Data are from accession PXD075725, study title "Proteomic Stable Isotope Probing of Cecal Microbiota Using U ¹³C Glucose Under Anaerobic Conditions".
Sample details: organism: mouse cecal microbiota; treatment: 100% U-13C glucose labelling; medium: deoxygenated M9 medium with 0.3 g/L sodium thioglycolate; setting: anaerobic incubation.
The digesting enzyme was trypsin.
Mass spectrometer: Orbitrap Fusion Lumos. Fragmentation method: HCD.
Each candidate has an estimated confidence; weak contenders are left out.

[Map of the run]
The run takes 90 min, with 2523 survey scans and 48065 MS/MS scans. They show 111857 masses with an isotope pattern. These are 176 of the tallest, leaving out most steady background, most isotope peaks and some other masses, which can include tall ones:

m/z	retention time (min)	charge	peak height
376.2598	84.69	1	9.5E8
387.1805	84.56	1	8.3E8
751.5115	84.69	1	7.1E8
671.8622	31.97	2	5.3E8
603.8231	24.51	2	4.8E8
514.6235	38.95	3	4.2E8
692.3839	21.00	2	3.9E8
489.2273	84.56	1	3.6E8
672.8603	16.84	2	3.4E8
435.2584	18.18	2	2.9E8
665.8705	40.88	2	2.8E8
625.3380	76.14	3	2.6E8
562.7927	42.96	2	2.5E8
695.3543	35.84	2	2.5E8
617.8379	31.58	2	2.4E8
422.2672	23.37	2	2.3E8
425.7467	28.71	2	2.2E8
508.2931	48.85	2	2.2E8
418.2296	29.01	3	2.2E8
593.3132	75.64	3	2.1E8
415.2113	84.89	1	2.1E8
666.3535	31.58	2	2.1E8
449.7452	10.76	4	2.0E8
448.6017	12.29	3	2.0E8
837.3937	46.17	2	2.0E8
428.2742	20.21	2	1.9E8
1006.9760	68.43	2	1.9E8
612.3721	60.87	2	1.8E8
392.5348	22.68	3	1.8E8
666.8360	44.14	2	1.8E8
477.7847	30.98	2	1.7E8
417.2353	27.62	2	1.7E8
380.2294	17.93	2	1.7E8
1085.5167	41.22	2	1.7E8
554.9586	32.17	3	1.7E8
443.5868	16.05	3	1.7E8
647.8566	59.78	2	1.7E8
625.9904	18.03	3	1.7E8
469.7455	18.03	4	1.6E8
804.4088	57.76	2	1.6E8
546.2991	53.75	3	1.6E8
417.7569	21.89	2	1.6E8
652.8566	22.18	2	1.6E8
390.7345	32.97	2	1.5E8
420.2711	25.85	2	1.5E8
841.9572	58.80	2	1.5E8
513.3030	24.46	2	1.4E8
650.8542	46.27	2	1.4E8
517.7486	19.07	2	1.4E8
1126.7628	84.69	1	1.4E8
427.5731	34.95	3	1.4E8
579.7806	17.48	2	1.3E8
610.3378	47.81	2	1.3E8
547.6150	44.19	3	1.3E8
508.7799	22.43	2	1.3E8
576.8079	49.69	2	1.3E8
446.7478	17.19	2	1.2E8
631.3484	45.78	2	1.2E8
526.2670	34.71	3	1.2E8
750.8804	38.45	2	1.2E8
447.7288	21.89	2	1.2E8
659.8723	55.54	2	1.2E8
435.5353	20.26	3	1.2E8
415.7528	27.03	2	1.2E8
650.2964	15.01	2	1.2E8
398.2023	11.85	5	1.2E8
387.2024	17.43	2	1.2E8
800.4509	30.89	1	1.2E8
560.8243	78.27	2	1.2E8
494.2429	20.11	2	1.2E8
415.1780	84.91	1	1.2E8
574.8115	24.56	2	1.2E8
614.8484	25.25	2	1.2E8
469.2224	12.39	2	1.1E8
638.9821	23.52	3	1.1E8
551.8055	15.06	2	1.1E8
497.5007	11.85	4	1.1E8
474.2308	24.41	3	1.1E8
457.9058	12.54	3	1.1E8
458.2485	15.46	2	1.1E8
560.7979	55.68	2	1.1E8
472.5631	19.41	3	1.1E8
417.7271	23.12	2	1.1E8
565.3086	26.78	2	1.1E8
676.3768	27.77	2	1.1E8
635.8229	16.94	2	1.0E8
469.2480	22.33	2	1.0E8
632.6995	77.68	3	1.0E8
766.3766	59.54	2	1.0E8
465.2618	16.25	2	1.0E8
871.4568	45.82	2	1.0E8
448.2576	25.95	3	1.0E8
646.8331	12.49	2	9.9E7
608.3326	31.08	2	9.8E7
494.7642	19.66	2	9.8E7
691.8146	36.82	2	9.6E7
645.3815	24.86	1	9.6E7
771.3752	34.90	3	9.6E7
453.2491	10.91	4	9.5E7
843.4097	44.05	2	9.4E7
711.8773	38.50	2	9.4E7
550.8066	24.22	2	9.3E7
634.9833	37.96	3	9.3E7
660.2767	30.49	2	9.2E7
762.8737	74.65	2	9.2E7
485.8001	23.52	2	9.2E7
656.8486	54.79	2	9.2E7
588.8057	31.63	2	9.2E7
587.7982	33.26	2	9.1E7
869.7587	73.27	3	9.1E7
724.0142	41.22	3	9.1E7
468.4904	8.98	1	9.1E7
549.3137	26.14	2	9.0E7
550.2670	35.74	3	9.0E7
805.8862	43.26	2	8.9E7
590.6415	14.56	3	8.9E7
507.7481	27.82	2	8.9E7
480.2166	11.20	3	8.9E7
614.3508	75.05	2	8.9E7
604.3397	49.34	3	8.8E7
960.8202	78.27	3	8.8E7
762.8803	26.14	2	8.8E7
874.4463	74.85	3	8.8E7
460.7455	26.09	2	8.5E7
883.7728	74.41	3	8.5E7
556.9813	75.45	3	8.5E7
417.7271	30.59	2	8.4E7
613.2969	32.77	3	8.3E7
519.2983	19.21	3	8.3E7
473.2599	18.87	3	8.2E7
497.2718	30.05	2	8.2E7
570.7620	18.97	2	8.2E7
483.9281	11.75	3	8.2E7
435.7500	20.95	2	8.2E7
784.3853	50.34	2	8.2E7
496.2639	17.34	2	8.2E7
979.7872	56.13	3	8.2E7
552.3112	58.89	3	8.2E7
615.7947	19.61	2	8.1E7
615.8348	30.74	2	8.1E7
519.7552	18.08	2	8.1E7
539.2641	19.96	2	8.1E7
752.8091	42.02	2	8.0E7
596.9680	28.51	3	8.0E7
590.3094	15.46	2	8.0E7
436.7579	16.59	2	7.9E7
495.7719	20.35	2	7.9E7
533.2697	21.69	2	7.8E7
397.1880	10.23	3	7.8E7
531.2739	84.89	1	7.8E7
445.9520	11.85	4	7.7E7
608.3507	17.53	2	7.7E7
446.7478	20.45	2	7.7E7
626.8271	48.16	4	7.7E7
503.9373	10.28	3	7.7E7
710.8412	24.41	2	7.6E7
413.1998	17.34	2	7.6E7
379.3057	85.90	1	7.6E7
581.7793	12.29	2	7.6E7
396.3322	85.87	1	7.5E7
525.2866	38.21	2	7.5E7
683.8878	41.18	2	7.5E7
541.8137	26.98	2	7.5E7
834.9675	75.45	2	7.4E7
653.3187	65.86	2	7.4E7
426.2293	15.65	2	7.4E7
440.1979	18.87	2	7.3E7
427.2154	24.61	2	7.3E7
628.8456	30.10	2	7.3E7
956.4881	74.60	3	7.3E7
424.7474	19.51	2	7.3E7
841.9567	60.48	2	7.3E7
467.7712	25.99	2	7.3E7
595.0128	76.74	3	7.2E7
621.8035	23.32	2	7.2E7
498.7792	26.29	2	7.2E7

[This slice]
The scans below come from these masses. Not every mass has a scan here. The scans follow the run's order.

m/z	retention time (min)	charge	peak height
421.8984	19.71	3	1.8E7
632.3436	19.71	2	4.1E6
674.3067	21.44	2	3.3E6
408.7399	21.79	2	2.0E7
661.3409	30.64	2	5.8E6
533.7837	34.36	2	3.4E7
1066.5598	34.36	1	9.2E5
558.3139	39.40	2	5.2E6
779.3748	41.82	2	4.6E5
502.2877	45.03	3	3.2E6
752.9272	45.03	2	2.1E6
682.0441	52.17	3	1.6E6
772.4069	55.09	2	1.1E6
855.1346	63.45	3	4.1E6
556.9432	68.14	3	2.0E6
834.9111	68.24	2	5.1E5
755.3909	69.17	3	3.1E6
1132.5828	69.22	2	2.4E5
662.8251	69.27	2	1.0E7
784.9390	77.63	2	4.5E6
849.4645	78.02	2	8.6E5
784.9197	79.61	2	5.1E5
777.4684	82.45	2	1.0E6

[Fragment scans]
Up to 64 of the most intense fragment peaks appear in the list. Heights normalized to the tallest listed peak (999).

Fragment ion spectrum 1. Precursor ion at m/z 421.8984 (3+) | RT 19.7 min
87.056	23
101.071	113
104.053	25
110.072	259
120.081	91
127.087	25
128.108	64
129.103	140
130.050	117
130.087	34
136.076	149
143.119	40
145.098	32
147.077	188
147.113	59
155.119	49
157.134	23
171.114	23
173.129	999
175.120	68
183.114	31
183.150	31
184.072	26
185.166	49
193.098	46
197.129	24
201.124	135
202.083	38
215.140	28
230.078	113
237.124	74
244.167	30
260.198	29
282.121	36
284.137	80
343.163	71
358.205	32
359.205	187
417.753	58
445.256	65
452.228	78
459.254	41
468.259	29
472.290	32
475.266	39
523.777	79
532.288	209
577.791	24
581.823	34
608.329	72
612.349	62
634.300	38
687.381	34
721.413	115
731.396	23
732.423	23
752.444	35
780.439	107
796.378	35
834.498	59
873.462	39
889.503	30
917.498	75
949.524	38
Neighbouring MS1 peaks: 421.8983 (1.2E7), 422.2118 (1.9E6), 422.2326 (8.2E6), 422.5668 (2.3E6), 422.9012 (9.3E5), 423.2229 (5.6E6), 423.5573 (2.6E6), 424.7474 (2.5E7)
Putative peptide: TVNDLLRPAHQ
Estimated probability: 99%
What each peak is: 147.077: y1 +Q, 284.137: y2 +H, 452.228: y4 +PA, 608.329: y5 +R, 721.413: y6 +L, 834.498: y7 +L, 417.753: y7²⁺, 949.524: y8 +D, 475.266: y8²⁺, 532.288: y9²⁺ +N, 581.823: y10²⁺ +V, 201.124: b2 +TV, 130.050: y1-NH3, 523.777: y9-NH3²⁺, 183.114: b2-H2O, 173.129: a2, 202.083: int(ND-CO), 230.078: int(ND), 343.163: int(NDL), 87.056: immonium N, 101.071: immonium Q, 110.072: immonium H

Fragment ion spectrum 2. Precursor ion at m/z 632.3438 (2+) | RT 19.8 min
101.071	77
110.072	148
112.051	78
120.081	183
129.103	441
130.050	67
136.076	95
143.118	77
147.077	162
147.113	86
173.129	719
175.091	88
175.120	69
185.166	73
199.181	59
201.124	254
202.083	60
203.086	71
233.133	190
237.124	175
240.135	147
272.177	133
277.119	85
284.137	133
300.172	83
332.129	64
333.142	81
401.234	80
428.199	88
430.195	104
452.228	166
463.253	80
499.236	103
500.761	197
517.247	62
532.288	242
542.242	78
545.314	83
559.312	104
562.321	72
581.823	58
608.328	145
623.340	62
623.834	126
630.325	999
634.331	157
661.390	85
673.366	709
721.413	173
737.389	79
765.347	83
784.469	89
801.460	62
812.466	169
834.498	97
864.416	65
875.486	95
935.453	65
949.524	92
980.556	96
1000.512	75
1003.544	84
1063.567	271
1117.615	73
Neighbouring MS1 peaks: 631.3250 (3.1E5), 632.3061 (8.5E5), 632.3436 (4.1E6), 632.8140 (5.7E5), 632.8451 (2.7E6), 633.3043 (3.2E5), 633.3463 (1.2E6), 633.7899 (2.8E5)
The same neutral mass as scan 1, in a different charge state and at about the same time. Shared peaks include scan 1's y2, y4, y5, y6, y7, y8, y9²⁺ and y10²⁺.
Putative peptide: TVNDLLRPAHQ
Estimated probability: 99%
What each peak is: 147.077: y1 +Q, 284.137: y2 +H, 452.228: y4 +PA, 608.328: y5 +R, 721.413: y6 +L, 834.498: y7 +L, 949.524: y8 +D, 1063.567: y9 +N, 532.288: y9²⁺, 581.823: y10²⁺ +V, 201.124: b2 +TV, 430.195: b4 +ND, 812.466: b7 +LLR, 980.556: b9 +PA, 1117.615: b10 +H, 559.312: b10²⁺, 130.050: y1-NH3, 173.129: a2, 784.469: a7, 623.340: parent-H2O²⁺, 623.834: parent-NH3²⁺, 101.071: immonium Q, 110.072: immonium H

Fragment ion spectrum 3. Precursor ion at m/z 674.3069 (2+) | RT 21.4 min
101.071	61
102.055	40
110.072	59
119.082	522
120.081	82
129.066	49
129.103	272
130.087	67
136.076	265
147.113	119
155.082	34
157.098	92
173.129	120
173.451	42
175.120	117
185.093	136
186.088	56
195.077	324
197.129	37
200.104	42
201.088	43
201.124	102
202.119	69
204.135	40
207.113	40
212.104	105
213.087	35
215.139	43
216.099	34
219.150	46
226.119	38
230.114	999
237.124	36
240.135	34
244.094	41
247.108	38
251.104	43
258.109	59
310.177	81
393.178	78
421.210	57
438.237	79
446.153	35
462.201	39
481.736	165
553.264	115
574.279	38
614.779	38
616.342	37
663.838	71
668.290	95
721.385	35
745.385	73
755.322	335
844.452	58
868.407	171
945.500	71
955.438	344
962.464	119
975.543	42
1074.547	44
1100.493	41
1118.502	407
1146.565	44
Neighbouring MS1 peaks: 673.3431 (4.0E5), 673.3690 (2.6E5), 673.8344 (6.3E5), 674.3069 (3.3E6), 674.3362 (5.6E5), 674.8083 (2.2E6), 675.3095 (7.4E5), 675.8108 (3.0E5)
Putative peptide: TQYSLSDDQYK
Estimated probability: 99%
What each peak is: 147.113: y1 +K, 310.177: y2 +Y, 438.237: y3 +Q, 553.264: y4 +D, 668.290: y5 +D, 755.322: y6 +S, 868.407: y7 +L, 955.438: y8 +S, 1118.502: y9 +Y, 230.114: b2 +TQ, 393.178: b3 +Y, 129.103: y1-H2O, 130.087: y1-NH3, 421.210: y3-NH3, 1100.493: y9-H2O, 614.779: y10-H2O²⁺, 212.104: b2-H2O, 213.087: b2-NH3, 462.201: b4-H2O, 202.119: a2, 173.129: int(SL-CO), 201.124: int(SL), 216.099: int(DQ-CO), 244.094: int(DQ), 251.104: int(YS), 446.153: int(SDDQ), 101.071: immonium Q, 136.076: immonium Y
Apparently also in the isolation window: QAAETVEEQALR [z=2] - 175.120: y1, 200.104: b2, 616.342: y5, 745.385: y6, 844.452: y7, 945.500: y8, 1074.547: y9

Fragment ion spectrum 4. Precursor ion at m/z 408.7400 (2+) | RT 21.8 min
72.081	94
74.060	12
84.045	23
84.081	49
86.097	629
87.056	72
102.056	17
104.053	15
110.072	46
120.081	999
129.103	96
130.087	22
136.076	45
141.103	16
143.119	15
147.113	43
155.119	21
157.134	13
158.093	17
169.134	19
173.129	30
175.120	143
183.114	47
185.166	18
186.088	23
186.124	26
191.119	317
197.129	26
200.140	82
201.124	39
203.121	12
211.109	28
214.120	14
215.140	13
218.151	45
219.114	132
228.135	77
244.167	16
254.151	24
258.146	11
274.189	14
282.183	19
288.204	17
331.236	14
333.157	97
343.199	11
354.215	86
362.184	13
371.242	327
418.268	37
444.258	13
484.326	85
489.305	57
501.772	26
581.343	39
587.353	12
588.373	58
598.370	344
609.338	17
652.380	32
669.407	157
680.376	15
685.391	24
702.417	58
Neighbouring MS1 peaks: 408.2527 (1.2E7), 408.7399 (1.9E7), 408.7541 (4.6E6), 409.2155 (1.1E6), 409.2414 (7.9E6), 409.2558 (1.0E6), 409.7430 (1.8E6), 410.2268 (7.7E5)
Putative peptide: FANIPVR
Estimated probability: 95%
What each peak is: 175.120: y1 +R, 274.189: y2 +V, 371.242: y3 +P, 484.326: y4 +I, 598.370: y5 +N, 669.407: y6 +A, 219.114: b2 +FA, 333.157: b3 +N, 158.093: y1-NH3, 354.215: y3-NH3, 581.343: y5-NH3, 652.380: y6-NH3, 191.119: a2, 169.134: int(PV-CO), 186.088: int(AN), 197.129: int(PV), 200.140: int(NI-CO), 228.135: int(NI), 72.081: immonium V, 86.097: immonium L/I, 87.056: immonium N, 120.081: immonium F

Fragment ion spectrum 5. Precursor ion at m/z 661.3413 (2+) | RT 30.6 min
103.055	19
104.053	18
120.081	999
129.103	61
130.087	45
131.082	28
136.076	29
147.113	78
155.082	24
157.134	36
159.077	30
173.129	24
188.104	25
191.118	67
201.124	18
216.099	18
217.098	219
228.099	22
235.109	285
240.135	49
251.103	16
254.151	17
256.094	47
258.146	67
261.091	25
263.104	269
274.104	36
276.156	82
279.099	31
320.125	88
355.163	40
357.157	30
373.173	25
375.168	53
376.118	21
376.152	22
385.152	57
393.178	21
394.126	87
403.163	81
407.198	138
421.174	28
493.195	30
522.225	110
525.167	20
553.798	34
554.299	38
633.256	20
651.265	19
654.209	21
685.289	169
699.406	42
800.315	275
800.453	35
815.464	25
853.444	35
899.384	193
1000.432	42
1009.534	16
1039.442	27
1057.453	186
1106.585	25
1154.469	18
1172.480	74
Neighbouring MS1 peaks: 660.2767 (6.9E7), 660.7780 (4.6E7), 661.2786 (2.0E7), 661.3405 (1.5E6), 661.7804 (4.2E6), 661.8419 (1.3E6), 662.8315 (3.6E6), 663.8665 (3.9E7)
Putative peptide: NTPGVTGFIGSSGK
Estimated probability: 45%
Not ruled out: something unlisted [55%]
What each peak is: 147.113: y1 +K, 853.444: y9, 1009.534: y11 +GV, 1106.585: y12 +P, 553.798: y12²⁺, 216.099: b2 +NT, 129.103: y1-H2O, 130.087: y1-NH3, 188.104: a2, 240.135: int(GVT-H2O), 254.151: int(PGV), 258.146: int(GVT), 120.081: immonium F, 554.299: y12²⁺ isotope

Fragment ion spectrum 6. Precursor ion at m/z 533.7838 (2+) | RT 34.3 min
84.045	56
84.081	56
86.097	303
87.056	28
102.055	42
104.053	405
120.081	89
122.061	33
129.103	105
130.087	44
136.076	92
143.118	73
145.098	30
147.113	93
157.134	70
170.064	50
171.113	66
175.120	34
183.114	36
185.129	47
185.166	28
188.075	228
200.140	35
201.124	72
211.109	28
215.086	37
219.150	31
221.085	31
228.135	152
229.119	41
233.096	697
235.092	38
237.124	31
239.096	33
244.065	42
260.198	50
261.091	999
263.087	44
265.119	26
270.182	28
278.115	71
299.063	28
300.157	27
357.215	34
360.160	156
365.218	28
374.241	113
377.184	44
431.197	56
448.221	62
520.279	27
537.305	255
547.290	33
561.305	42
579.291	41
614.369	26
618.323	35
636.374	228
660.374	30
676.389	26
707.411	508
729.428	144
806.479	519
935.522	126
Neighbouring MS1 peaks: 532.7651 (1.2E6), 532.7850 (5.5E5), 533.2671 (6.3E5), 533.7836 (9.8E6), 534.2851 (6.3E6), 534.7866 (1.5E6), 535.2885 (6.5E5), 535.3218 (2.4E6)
Putative peptide: MEVAVYNIK
Estimated probability: 99%
What each peak is: 147.113: y1 +K, 260.198: y2 +I, 374.241: y3 +N, 537.305: y4 +Y, 636.374: y5 +V, 707.411: y6 +A, 806.479: y7 +V, 935.522: y8 +E, 261.091: b2 +ME, 360.160: b3 +V, 431.197: b4 +A, 129.103: y1-H2O, 130.087: y1-NH3, 357.215: y3-NH3, 520.279: y4-NH3, 233.096: a2, 143.118: int(VA-CO), 171.113: int(VA), 200.140: int(NI-CO), 201.124: int(EV-CO), 211.109: int(EV-H2O), 228.135: int(NI), 229.119: int(EV), 270.182: int(VAV), 278.115: int(YN), 300.157: int(EVA), 377.184: int(VYN), 448.221: int(AVYN), 84.045: immonium E-H2O, 84.081: immonium K-NH3, 86.097: immonium L/I, 87.056: immonium N, 102.055: immonium E, 104.053: immonium M, 136.076: immonium Y

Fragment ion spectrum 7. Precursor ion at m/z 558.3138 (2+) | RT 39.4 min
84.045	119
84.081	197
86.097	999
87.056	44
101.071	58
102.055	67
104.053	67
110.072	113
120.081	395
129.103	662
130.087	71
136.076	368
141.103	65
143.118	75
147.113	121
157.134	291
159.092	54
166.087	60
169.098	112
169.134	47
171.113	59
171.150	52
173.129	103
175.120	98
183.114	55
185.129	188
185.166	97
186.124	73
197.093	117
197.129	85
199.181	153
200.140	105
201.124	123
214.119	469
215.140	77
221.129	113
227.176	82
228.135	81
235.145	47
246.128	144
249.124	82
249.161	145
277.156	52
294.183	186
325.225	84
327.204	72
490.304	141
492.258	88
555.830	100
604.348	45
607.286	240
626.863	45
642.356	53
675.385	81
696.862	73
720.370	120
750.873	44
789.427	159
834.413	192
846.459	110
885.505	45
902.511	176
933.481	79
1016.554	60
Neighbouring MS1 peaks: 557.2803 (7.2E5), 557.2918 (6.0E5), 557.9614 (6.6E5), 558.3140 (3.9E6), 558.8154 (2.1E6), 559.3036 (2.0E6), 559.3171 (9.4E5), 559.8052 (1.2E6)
Putative peptide: VNLNANPVKF
Estimated probability: 99%
What each peak is: 166.087: y1 +F, 294.183: y2 +K, 490.304: y4 +PV, 604.348: y5 +N, 675.385: y6 +A, 789.427: y7 +N, 902.511: y8 +L, 1016.554: y9 +N, 214.119: b2 +VN, 327.204: b3 +L, 277.156: y2-NH3, 197.093: b2-NH3, 186.124: a2, 325.225: int(PVK), 84.081: immonium K-NH3, 86.097: immonium L/I, 87.056: immonium N, 120.081: immonium F

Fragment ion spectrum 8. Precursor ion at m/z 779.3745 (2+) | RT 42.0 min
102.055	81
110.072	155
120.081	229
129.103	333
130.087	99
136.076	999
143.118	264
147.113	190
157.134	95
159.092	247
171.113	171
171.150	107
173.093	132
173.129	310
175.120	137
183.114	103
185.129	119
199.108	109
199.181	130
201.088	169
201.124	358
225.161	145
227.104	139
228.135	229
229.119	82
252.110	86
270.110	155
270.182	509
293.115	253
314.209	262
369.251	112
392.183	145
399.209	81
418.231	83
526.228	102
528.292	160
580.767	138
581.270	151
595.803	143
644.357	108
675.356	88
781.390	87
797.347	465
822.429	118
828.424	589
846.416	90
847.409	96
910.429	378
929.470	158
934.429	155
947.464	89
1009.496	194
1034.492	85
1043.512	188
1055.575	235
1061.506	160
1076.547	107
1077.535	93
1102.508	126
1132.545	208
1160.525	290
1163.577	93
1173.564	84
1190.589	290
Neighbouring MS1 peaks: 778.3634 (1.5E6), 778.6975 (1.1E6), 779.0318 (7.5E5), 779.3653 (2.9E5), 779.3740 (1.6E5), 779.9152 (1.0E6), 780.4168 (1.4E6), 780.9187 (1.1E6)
Putative peptide: not identified
Several fragments fit a peptide of similar m/z: HNITDSEIVYPESFEADTHK [z=3] - 147.113: y1, 252.110: b2, 581.270: b5, 797.347: b7, 910.429: b8, 934.429: y8, 1009.496: b9, 1160.525: y10

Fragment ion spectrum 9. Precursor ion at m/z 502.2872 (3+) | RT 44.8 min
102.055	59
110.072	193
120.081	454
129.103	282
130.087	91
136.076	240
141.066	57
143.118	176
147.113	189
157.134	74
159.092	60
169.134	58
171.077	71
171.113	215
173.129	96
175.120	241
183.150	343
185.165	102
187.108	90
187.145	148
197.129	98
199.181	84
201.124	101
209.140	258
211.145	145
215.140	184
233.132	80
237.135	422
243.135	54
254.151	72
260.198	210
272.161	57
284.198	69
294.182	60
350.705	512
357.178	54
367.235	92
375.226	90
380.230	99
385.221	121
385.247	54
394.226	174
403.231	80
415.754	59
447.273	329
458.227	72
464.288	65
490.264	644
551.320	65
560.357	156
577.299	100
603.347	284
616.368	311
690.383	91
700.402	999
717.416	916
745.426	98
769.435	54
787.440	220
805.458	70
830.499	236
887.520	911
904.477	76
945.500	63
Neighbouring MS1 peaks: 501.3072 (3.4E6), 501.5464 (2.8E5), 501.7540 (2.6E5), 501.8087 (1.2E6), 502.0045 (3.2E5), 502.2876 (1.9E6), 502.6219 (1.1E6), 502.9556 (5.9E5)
Putative peptide: HVPILGTSPISIDR
Estimated probability: 99%
What each peak is: 175.120: y1 +R, 403.231: y3 +ID, 490.264: y4 +S, 603.347: y5 +I, 700.402: y6 +P, 350.705: y6²⁺, 787.440: y7 +S, 945.500: y9 +GT, 237.135: b2 +HV, 447.273: b4 +PI, 560.357: b5 +L, 805.458: b8 +GTS, 385.221: y3-H2O, 209.140: a2, 254.151: int(LGT-H2O), 272.161: int(LGT), 284.198: int(ILG), 385.247: int(ILGT), 110.072: immonium H

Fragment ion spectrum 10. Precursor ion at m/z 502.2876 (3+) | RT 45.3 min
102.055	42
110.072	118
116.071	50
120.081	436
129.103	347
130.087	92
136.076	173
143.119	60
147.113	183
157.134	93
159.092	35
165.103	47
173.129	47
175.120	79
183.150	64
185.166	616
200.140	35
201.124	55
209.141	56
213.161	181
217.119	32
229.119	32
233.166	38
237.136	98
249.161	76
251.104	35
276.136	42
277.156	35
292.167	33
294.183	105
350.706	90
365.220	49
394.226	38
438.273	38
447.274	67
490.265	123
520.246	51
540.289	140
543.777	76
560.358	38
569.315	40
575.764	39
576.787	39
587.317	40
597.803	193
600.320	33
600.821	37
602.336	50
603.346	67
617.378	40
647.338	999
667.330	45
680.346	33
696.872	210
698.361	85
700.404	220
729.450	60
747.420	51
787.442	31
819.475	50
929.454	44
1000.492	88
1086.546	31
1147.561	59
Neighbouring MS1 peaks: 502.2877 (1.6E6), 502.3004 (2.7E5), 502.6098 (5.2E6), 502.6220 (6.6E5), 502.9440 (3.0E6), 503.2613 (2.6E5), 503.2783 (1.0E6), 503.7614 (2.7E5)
The same precursor as scan 9 and at about the same time. The peaks in common include scan 9's b4, b5, y1, y4, y5, y6, y6²⁺ and y7.
Putative peptide: HVPILGTSPISIDR
Estimated probability: 99%
What each peak is: 175.120: y1 +R, 490.265: y4 +SID, 603.346: y5 +I, 700.404: y6 +P, 350.706: y6²⁺, 787.442: y7 +S, 394.226: y7²⁺, 237.136: b2 +HV, 447.274: b4 +PI, 560.358: b5 +L, 617.378: b6 +G, 209.141: a2, 110.072: immonium H

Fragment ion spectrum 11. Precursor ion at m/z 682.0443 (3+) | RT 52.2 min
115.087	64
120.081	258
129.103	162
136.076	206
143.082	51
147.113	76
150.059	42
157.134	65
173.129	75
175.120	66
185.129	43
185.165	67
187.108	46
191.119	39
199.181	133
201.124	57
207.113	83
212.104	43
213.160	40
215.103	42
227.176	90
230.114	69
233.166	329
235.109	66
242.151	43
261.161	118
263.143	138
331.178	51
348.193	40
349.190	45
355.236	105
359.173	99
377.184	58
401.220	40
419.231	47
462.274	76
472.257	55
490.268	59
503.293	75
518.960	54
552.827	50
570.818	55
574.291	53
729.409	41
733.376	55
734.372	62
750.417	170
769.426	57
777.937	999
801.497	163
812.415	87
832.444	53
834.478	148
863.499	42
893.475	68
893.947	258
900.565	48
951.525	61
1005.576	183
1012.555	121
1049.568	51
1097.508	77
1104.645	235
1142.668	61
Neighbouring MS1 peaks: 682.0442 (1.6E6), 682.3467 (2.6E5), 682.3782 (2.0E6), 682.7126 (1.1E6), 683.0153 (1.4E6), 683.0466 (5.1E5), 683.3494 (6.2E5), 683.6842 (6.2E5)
Putative peptide: AASFLPSEVNQVGVITQKR
Estimated probability: 99%
What each peak is: 175.120: y1 +R, 801.497: y7, 900.565: y8 +V, 1142.668: y10 +NQ, 729.409: y13²⁺ +SEV, 777.937: y14²⁺ +P, 834.478: y15²⁺ +L, 951.525: y17²⁺ +SF, 143.082: b2 +AA, 230.114: b3 +S, 377.184: b4 +F, 490.268: b5 +L, 769.426: y14-NH3²⁺, 212.104: b3-H2O, 359.173: b4-H2O, 472.257: b5-H2O, 115.087: a2, 349.190: a4, 462.274: a5, 348.193: int(SFL), 419.231: int(ASFL), 120.081: immonium F

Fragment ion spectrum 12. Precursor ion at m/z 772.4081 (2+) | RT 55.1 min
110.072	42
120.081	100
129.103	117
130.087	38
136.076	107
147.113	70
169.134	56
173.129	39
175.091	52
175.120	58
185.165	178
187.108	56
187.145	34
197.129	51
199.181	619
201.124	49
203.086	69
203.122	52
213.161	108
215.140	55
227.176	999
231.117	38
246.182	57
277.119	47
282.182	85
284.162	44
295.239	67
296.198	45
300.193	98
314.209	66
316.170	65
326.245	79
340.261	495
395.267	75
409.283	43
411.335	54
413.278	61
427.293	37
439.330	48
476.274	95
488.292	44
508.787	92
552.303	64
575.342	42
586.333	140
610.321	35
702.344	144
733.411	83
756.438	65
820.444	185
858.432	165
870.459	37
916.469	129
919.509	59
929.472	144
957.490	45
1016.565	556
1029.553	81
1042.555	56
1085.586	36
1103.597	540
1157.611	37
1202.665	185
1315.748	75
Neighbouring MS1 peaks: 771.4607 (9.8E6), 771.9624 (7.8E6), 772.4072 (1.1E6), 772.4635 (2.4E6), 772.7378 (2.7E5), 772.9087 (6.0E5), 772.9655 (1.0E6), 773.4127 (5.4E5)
Putative peptide: MALAQLC[+57.0215]GLPVNTR
Estimated probability: 90%
What each peak is: 175.120: y1 +R, 586.333: y5, 756.438: y7 +GL, 916.469: y8 +C[+57.0215], 1029.553: y9 +L, 1157.611: y10 +Q, 203.086: b2 +MA, 316.170: b3 +L, 175.091: a2
Apparently also in the isolation window: ILLVSPVSGTVTEVK [z=2] - 147.113: y1, 227.176: b2, 246.182: y2, 340.261: b3, 439.330: b4, 476.274: y4, 575.342: y5, 733.411: y7, 820.444: y8, 919.509: y9, 1016.565: y10, 1103.597: y11, 1202.665: y12, 1315.748: y13

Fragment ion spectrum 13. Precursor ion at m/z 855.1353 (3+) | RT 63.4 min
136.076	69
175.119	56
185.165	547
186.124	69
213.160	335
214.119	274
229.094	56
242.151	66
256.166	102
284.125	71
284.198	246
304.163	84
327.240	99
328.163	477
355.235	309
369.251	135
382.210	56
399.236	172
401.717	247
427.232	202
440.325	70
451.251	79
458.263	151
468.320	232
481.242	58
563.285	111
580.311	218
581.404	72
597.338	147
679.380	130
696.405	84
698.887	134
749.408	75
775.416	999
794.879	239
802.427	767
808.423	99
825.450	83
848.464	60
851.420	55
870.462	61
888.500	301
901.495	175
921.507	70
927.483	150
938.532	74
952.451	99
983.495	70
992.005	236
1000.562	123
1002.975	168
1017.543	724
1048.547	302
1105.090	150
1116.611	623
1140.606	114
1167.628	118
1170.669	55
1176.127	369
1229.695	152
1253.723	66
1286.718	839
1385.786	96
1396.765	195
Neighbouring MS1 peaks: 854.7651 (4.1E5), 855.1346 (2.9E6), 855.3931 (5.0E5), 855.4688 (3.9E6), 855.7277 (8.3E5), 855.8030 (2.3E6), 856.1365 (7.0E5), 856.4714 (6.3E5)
Putative peptide: IVAALLENNQTPEGIVVPEC[+57.0215]LRK
Estimated probability: 99%
What each peak is: 802.427: y6, 401.717: y6²⁺, 901.495: y7 +V, 451.251: y7²⁺, 1000.562: y8 +V, 1170.669: y10 +GI, 1396.765: y12 +PE, 698.887: y12²⁺, 749.408: y13²⁺ +T, 870.462: y15²⁺ +NQ, 927.483: y16²⁺ +N, 992.005: y17²⁺ +E, 1048.547: y18²⁺ +L, 1105.090: y19²⁺ +L, 1140.606: y20²⁺ +A, 1176.127: y21²⁺ +A, 213.160: b2 +IV, 284.198: b3 +A, 355.235: b4 +A, 468.320: b5 +L, 581.404: b6 +L, 938.532: b9 +ENN, 983.495: y17-NH3²⁺, 921.507: b9-NH3, 185.165: a2, 327.240: a4, 440.325: a5, 229.094: int(NN), 242.151: int(VAA), 256.166: int(AAL), 284.125: int(PEG), 369.251: int(AALL)

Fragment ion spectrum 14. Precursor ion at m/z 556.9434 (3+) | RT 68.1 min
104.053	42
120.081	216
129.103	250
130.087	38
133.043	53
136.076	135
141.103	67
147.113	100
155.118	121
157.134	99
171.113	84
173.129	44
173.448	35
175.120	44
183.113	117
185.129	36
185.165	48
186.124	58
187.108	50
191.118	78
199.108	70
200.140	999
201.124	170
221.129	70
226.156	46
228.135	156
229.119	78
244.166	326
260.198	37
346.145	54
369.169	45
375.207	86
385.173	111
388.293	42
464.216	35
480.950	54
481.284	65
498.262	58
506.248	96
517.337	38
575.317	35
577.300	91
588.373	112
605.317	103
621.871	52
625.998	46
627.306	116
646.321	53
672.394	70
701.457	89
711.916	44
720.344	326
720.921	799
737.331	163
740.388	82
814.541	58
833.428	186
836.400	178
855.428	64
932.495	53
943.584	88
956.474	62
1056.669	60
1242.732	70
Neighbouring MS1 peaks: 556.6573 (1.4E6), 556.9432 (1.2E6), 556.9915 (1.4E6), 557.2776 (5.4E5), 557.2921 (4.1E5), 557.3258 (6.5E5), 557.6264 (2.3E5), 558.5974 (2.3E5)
Putative peptide: GKYDLC[+57.0215]VLDVMMPK
Estimated probability: 99%
What each peak is: 147.113: y1 +K, 244.166: y2 +P, 375.207: y3 +M, 506.248: y4 +M, 605.317: y5 +V, 720.344: y6 +D, 833.428: y7 +L, 932.495: y8 +V, 186.124: b2 +GK, 464.216: b4 +YD, 577.300: b5 +L, 737.331: b6 +C[+57.0215], 369.169: b6²⁺, 836.400: b7 +V, 129.103: y1-H2O, 130.087: y1-NH3, 226.156: y2-H2O, 346.145: int(DVM), 104.053: immonium M, 133.043: immonium C(cam), 136.076: immonium Y
Apparently also in the isolation window: NIPTGEIEIIAEKLK [z=3] - 228.135: b2, 260.198: y2, 388.293: y3, 517.337: y4, 588.373: y5, 701.457: y6, 814.541: y7, 943.584: y8, 1056.669: y9, 1242.732: y11

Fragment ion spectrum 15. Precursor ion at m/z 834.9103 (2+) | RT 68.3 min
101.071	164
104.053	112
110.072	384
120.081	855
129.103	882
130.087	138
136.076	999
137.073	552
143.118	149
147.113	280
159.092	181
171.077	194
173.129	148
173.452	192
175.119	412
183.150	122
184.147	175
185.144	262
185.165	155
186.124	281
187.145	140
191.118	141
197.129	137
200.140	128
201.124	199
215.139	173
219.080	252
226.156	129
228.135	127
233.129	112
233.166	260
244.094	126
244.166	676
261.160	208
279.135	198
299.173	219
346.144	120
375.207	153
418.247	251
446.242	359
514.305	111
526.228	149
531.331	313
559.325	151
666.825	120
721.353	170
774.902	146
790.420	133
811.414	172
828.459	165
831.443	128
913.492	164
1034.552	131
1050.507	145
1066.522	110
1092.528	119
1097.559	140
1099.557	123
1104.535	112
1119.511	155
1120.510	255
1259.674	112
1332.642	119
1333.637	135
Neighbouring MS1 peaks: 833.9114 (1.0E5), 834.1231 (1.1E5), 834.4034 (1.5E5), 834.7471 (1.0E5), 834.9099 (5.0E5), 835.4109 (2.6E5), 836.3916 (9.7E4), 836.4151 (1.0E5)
Same neutral mass as scan 14, in a different charge state and at about the same time. Recurring here: scan 14's b2, y1, y2 and y3.
Putative peptide: GKYDLC[+57.0215]VLDVMMPK
Estimated probability: 90%
What each peak is: 147.113: y1 +K, 244.166: y2 +P, 375.207: y3 +M, 1092.528: y9, 186.124: b2 +GK, 129.103: y1-H2O, 130.087: y1-NH3, 226.156: y2-H2O, 104.053: immonium M, 136.076: immonium Y

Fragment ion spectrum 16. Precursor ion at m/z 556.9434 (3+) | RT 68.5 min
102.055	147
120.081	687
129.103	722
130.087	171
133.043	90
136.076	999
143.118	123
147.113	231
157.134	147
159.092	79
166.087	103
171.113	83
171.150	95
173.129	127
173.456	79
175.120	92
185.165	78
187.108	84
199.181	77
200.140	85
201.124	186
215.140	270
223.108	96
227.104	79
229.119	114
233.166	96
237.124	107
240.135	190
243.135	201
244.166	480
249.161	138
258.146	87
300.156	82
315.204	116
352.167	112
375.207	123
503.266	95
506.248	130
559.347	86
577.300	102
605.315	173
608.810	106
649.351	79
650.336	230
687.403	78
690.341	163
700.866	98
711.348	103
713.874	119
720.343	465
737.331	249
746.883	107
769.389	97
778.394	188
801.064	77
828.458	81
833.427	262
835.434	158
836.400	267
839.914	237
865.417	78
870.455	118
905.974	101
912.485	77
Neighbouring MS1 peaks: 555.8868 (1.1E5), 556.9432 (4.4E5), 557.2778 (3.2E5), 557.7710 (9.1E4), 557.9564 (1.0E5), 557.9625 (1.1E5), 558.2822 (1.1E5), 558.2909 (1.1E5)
Same precursor as scan 14 and at about the same time. The peaks in common include that scan's b7, y1, y2, y3, y4, y5, y6 and y7.
Putative peptide: GKYDLC[+57.0215]VLDVMMPK
Estimated probability: 99%
What each peak is: 147.113: y1 +K, 244.166: y2 +P, 375.207: y3 +M, 506.248: y4 +M, 605.315: y5 +V, 720.343: y6 +D, 833.427: y7 +L, 577.300: b5, 737.331: b6 +C[+57.0215], 836.400: b7 +V, 129.103: y1-H2O, 130.087: y1-NH3, 352.167: y6-NH3²⁺, 133.043: immonium C(cam), 136.076: immonium Y

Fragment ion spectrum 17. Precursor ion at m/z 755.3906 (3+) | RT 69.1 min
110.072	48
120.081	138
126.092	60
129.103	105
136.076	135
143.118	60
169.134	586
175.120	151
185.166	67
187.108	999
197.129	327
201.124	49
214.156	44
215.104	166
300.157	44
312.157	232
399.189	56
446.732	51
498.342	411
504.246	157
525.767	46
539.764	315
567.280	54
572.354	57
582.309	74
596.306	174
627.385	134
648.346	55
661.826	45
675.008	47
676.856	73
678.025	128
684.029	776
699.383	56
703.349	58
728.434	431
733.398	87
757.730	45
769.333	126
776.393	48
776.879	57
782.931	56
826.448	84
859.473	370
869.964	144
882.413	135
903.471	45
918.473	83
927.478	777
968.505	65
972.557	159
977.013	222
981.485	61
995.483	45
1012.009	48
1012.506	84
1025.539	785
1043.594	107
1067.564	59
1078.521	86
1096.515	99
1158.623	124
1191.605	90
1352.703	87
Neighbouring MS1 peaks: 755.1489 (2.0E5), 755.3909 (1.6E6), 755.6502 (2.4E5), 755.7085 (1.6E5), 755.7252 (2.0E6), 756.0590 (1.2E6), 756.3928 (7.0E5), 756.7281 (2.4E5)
Putative peptide: DVPVDSSVLGHDALMTEPIIR
Estimated probability: 99%
What each peak is: 175.120: y1 +R, 498.342: y4 +PII, 627.385: y5 +E, 728.434: y6 +T, 859.473: y7 +M, 972.557: y8 +L, 1043.594: y9 +A, 1158.623: y10 +D, 648.346: y11²⁺ +H, 1352.703: y12 +G, 676.856: y12²⁺, 733.398: y13²⁺ +L, 782.931: y14²⁺ +V, 826.448: y15²⁺ +S, 869.964: y16²⁺ +S, 927.478: y17²⁺ +D, 977.013: y18²⁺ +V, 1025.539: y19²⁺ +P, 684.029: y19³⁺, 215.104: b2 +DV, 312.157: b3 +P, 703.349: b14²⁺, 918.473: y17-H2O²⁺, 968.505: y18-NH3²⁺, 187.108: a2, 169.134: int(VP-CO), 197.129: int(VP), 300.157: int(DAL), 399.189: int(PVDS), 110.072: immonium H

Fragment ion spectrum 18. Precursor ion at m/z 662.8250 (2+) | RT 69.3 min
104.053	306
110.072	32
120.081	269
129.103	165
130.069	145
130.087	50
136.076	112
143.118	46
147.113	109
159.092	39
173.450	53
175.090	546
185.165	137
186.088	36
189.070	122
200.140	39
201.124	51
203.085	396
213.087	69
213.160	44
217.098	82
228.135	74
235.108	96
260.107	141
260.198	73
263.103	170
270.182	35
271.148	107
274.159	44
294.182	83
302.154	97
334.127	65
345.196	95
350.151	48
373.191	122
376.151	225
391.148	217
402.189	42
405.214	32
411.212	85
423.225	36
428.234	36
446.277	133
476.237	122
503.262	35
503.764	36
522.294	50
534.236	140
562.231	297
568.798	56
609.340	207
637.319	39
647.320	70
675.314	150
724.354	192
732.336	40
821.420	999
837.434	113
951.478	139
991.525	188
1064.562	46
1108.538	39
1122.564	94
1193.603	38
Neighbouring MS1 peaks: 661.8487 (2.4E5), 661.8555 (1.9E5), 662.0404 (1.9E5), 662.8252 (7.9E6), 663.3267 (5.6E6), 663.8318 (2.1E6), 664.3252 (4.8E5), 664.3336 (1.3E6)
Putative peptide: MAMGIPDYWIK
Estimated probability: 99%
What each peak is: 147.113: y1 +K, 260.198: y2 +I, 446.277: y3 +W, 609.340: y4 +Y, 821.420: y6 +PD, 411.212: y6²⁺, 991.525: y8 +GI, 1122.564: y9 +M, 1193.603: y10 +A, 203.085: b2 +MA, 334.127: b3 +M, 391.148: b4 +G, 129.103: y1-H2O, 130.087: y1-NH3, 175.090: a2, 189.070: int(MG), 213.087: int(PD), 260.107: int(AMG), 302.154: int(MGI), 350.151: int(YW), 373.191: int(AMGI), 376.151: int(PDY), 562.231: int(PDYW), 675.314: int(PDYWI), 104.053: immonium M, 136.076: immonium Y, 159.092: immonium W

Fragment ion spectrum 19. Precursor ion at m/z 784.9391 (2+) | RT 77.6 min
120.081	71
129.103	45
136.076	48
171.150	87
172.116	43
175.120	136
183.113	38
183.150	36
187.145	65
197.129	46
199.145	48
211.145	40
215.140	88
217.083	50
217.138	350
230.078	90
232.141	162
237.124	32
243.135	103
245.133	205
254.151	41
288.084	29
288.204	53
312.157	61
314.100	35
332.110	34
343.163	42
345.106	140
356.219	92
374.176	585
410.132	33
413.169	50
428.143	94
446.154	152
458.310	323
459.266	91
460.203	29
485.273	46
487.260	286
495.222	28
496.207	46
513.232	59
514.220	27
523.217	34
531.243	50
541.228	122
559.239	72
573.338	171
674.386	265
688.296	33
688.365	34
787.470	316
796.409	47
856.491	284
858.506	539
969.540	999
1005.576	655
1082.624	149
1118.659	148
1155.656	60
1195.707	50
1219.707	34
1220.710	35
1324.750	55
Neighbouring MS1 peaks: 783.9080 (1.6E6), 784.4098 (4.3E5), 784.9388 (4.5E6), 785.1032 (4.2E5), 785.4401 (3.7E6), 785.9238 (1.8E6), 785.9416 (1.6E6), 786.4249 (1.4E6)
Putative peptide: MIEIIPAIDLIDGR
Estimated probability: 99%
What each peak is: 175.120: y1 +R, 232.141: y2 +G, 573.338: y5 +LID, 688.365: y6 +D, 969.540: y9 +PAI, 485.273: y9²⁺, 1082.624: y10 +I, 1195.707: y11 +I, 1324.750: y12 +E, 245.133: b2 +MI, 374.176: b3 +E, 487.260: b4 +I, 217.138: a2, 459.266: a4, 356.219: int(IEI)

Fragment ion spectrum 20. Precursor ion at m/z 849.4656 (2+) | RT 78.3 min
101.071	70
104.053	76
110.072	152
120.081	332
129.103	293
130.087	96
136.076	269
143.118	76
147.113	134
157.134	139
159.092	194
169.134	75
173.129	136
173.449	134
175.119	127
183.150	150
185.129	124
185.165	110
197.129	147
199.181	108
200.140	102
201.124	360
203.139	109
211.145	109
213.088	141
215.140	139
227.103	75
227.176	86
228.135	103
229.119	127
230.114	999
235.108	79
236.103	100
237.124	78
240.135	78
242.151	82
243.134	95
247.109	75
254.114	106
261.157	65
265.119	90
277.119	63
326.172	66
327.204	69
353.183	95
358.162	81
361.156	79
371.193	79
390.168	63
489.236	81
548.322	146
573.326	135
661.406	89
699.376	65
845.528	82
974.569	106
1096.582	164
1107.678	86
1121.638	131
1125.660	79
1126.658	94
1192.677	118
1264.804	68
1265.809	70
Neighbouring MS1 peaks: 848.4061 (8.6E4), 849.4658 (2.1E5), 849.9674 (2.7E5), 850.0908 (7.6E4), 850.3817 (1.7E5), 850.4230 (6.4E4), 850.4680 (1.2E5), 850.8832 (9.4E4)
Putative peptide: YTIQAFEAILPYIR
Estimated probability: 99%
What each peak is: 175.119: y1 +R, 548.322: y4 +PYI, 661.406: y5 +L, 845.528: y7 +AI, 974.569: y8 +E, 1121.638: y9 +F, 1192.677: y10 +A, 265.119: b2 +YT, 247.109: b2-H2O, 489.236: b4-NH3, 237.124: a2, 101.071: immonium Q, 120.081: immonium F, 136.076: immonium Y

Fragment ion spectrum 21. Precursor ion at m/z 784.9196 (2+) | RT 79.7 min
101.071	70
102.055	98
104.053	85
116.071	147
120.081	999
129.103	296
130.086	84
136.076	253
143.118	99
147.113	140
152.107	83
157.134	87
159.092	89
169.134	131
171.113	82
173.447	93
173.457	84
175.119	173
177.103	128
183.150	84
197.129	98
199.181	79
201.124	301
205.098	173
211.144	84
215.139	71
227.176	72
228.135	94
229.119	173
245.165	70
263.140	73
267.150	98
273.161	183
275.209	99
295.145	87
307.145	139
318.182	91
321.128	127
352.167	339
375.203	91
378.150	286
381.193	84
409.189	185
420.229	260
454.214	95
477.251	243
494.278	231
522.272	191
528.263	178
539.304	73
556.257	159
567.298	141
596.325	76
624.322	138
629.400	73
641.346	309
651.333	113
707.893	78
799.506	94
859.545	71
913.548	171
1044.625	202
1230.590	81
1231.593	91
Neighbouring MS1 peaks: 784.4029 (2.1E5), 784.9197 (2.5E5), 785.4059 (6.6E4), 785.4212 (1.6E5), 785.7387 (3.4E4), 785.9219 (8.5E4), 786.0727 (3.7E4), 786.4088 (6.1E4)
Putative peptide: [+42.0106]-MFGFGQMINILKK
Estimated probability: 99%
What each peak is: 147.113: y1 +K, 275.209: y2 +K, 859.545: y7, 1044.625: y9 +GQ, 321.128: b2 +[+42.0106]-MF, 378.150: b3 +G, 129.103: y1-H2O, 130.086: y1-NH3, 352.167: int(FGF), 409.189: int(FGFG), 101.071: immonium Q, 104.053: immonium M, 120.081: immonium F

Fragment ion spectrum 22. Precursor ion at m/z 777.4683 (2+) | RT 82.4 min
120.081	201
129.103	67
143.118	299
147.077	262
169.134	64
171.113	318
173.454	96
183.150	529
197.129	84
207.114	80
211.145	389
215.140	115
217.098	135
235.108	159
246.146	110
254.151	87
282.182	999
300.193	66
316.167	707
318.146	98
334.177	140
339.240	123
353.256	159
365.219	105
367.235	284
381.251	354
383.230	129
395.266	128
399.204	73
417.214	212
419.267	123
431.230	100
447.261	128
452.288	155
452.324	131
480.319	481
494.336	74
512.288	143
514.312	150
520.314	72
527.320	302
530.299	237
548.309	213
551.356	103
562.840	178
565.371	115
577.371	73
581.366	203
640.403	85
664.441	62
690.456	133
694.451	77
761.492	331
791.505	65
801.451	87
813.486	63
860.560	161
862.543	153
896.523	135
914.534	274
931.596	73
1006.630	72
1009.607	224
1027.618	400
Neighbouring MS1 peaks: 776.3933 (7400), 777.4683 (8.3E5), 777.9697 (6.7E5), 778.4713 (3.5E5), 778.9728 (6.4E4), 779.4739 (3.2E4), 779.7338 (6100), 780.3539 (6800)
Putative peptide: FSVLTPVGLLPIAVAG
Estimated probability: 99%
What each peak is: 147.077: y2 +AG, 246.146: y3 +V, 527.320: y6 +PIA, 640.403: y7 +L, 1006.630: y11, 235.108: b2 +FS, 334.177: b3 +V, 447.261: b4 +L, 548.309: b5 +T, 801.451: b8 +PVG, 914.534: b9 +L, 1027.618: b10 +L, 217.098: b2-H2O, 316.167: b3-H2O, 530.299: b5-H2O, 896.523: b9-H2O, 1009.607: b10-H2O, 207.114: a2, 419.267: a4, 520.314: a5, 254.151: int(PVG), 282.182: int(PIA), 300.193: int(SVL), 367.235: int(PVGL), 381.251: int(GLLP), 395.266: int(LPIA), 452.288: int(PIAVA), 480.319: int(PVGLL), 577.371: int(PVGLLP), 120.081: immonium F

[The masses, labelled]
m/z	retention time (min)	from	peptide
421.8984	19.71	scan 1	TVNDLLRPAHQ
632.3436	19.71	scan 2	TVNDLLRPAHQ
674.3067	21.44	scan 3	TQYSLSDDQYK
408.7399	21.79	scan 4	FANIPVR
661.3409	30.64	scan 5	NTPGVTGFIGSSGK (only a guess)
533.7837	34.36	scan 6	MEVAVYNIK
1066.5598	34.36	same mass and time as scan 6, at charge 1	MEVAVYNIK
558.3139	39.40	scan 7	VNLNANPVKF
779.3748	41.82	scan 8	no label
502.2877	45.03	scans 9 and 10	HVPILGTSPISIDR
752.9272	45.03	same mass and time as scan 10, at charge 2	HVPILGTSPISIDR
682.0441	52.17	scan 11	AASFLPSEVNQVGVITQKR
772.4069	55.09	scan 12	MALAQLC[+57.0215]GLPVNTR
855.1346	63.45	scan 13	IVAALLENNQTPEGIVVPEC[+57.0215]LRK
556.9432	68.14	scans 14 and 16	GKYDLC[+57.0215]VLDVMMPK
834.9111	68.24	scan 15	GKYDLC[+57.0215]VLDVMMPK
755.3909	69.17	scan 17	DVPVDSSVLGHDALMTEPIIR
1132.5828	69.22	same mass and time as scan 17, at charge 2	DVPVDSSVLGHDALMTEPIIR
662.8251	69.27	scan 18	MAMGIPDYWIK
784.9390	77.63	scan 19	MIEIIPAIDLIDGR
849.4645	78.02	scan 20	YTIQAFEAILPYIR
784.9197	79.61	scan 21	[+42.0106]-MFGFGQMINILKK
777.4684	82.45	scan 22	FSVLTPVGLLPIAVAG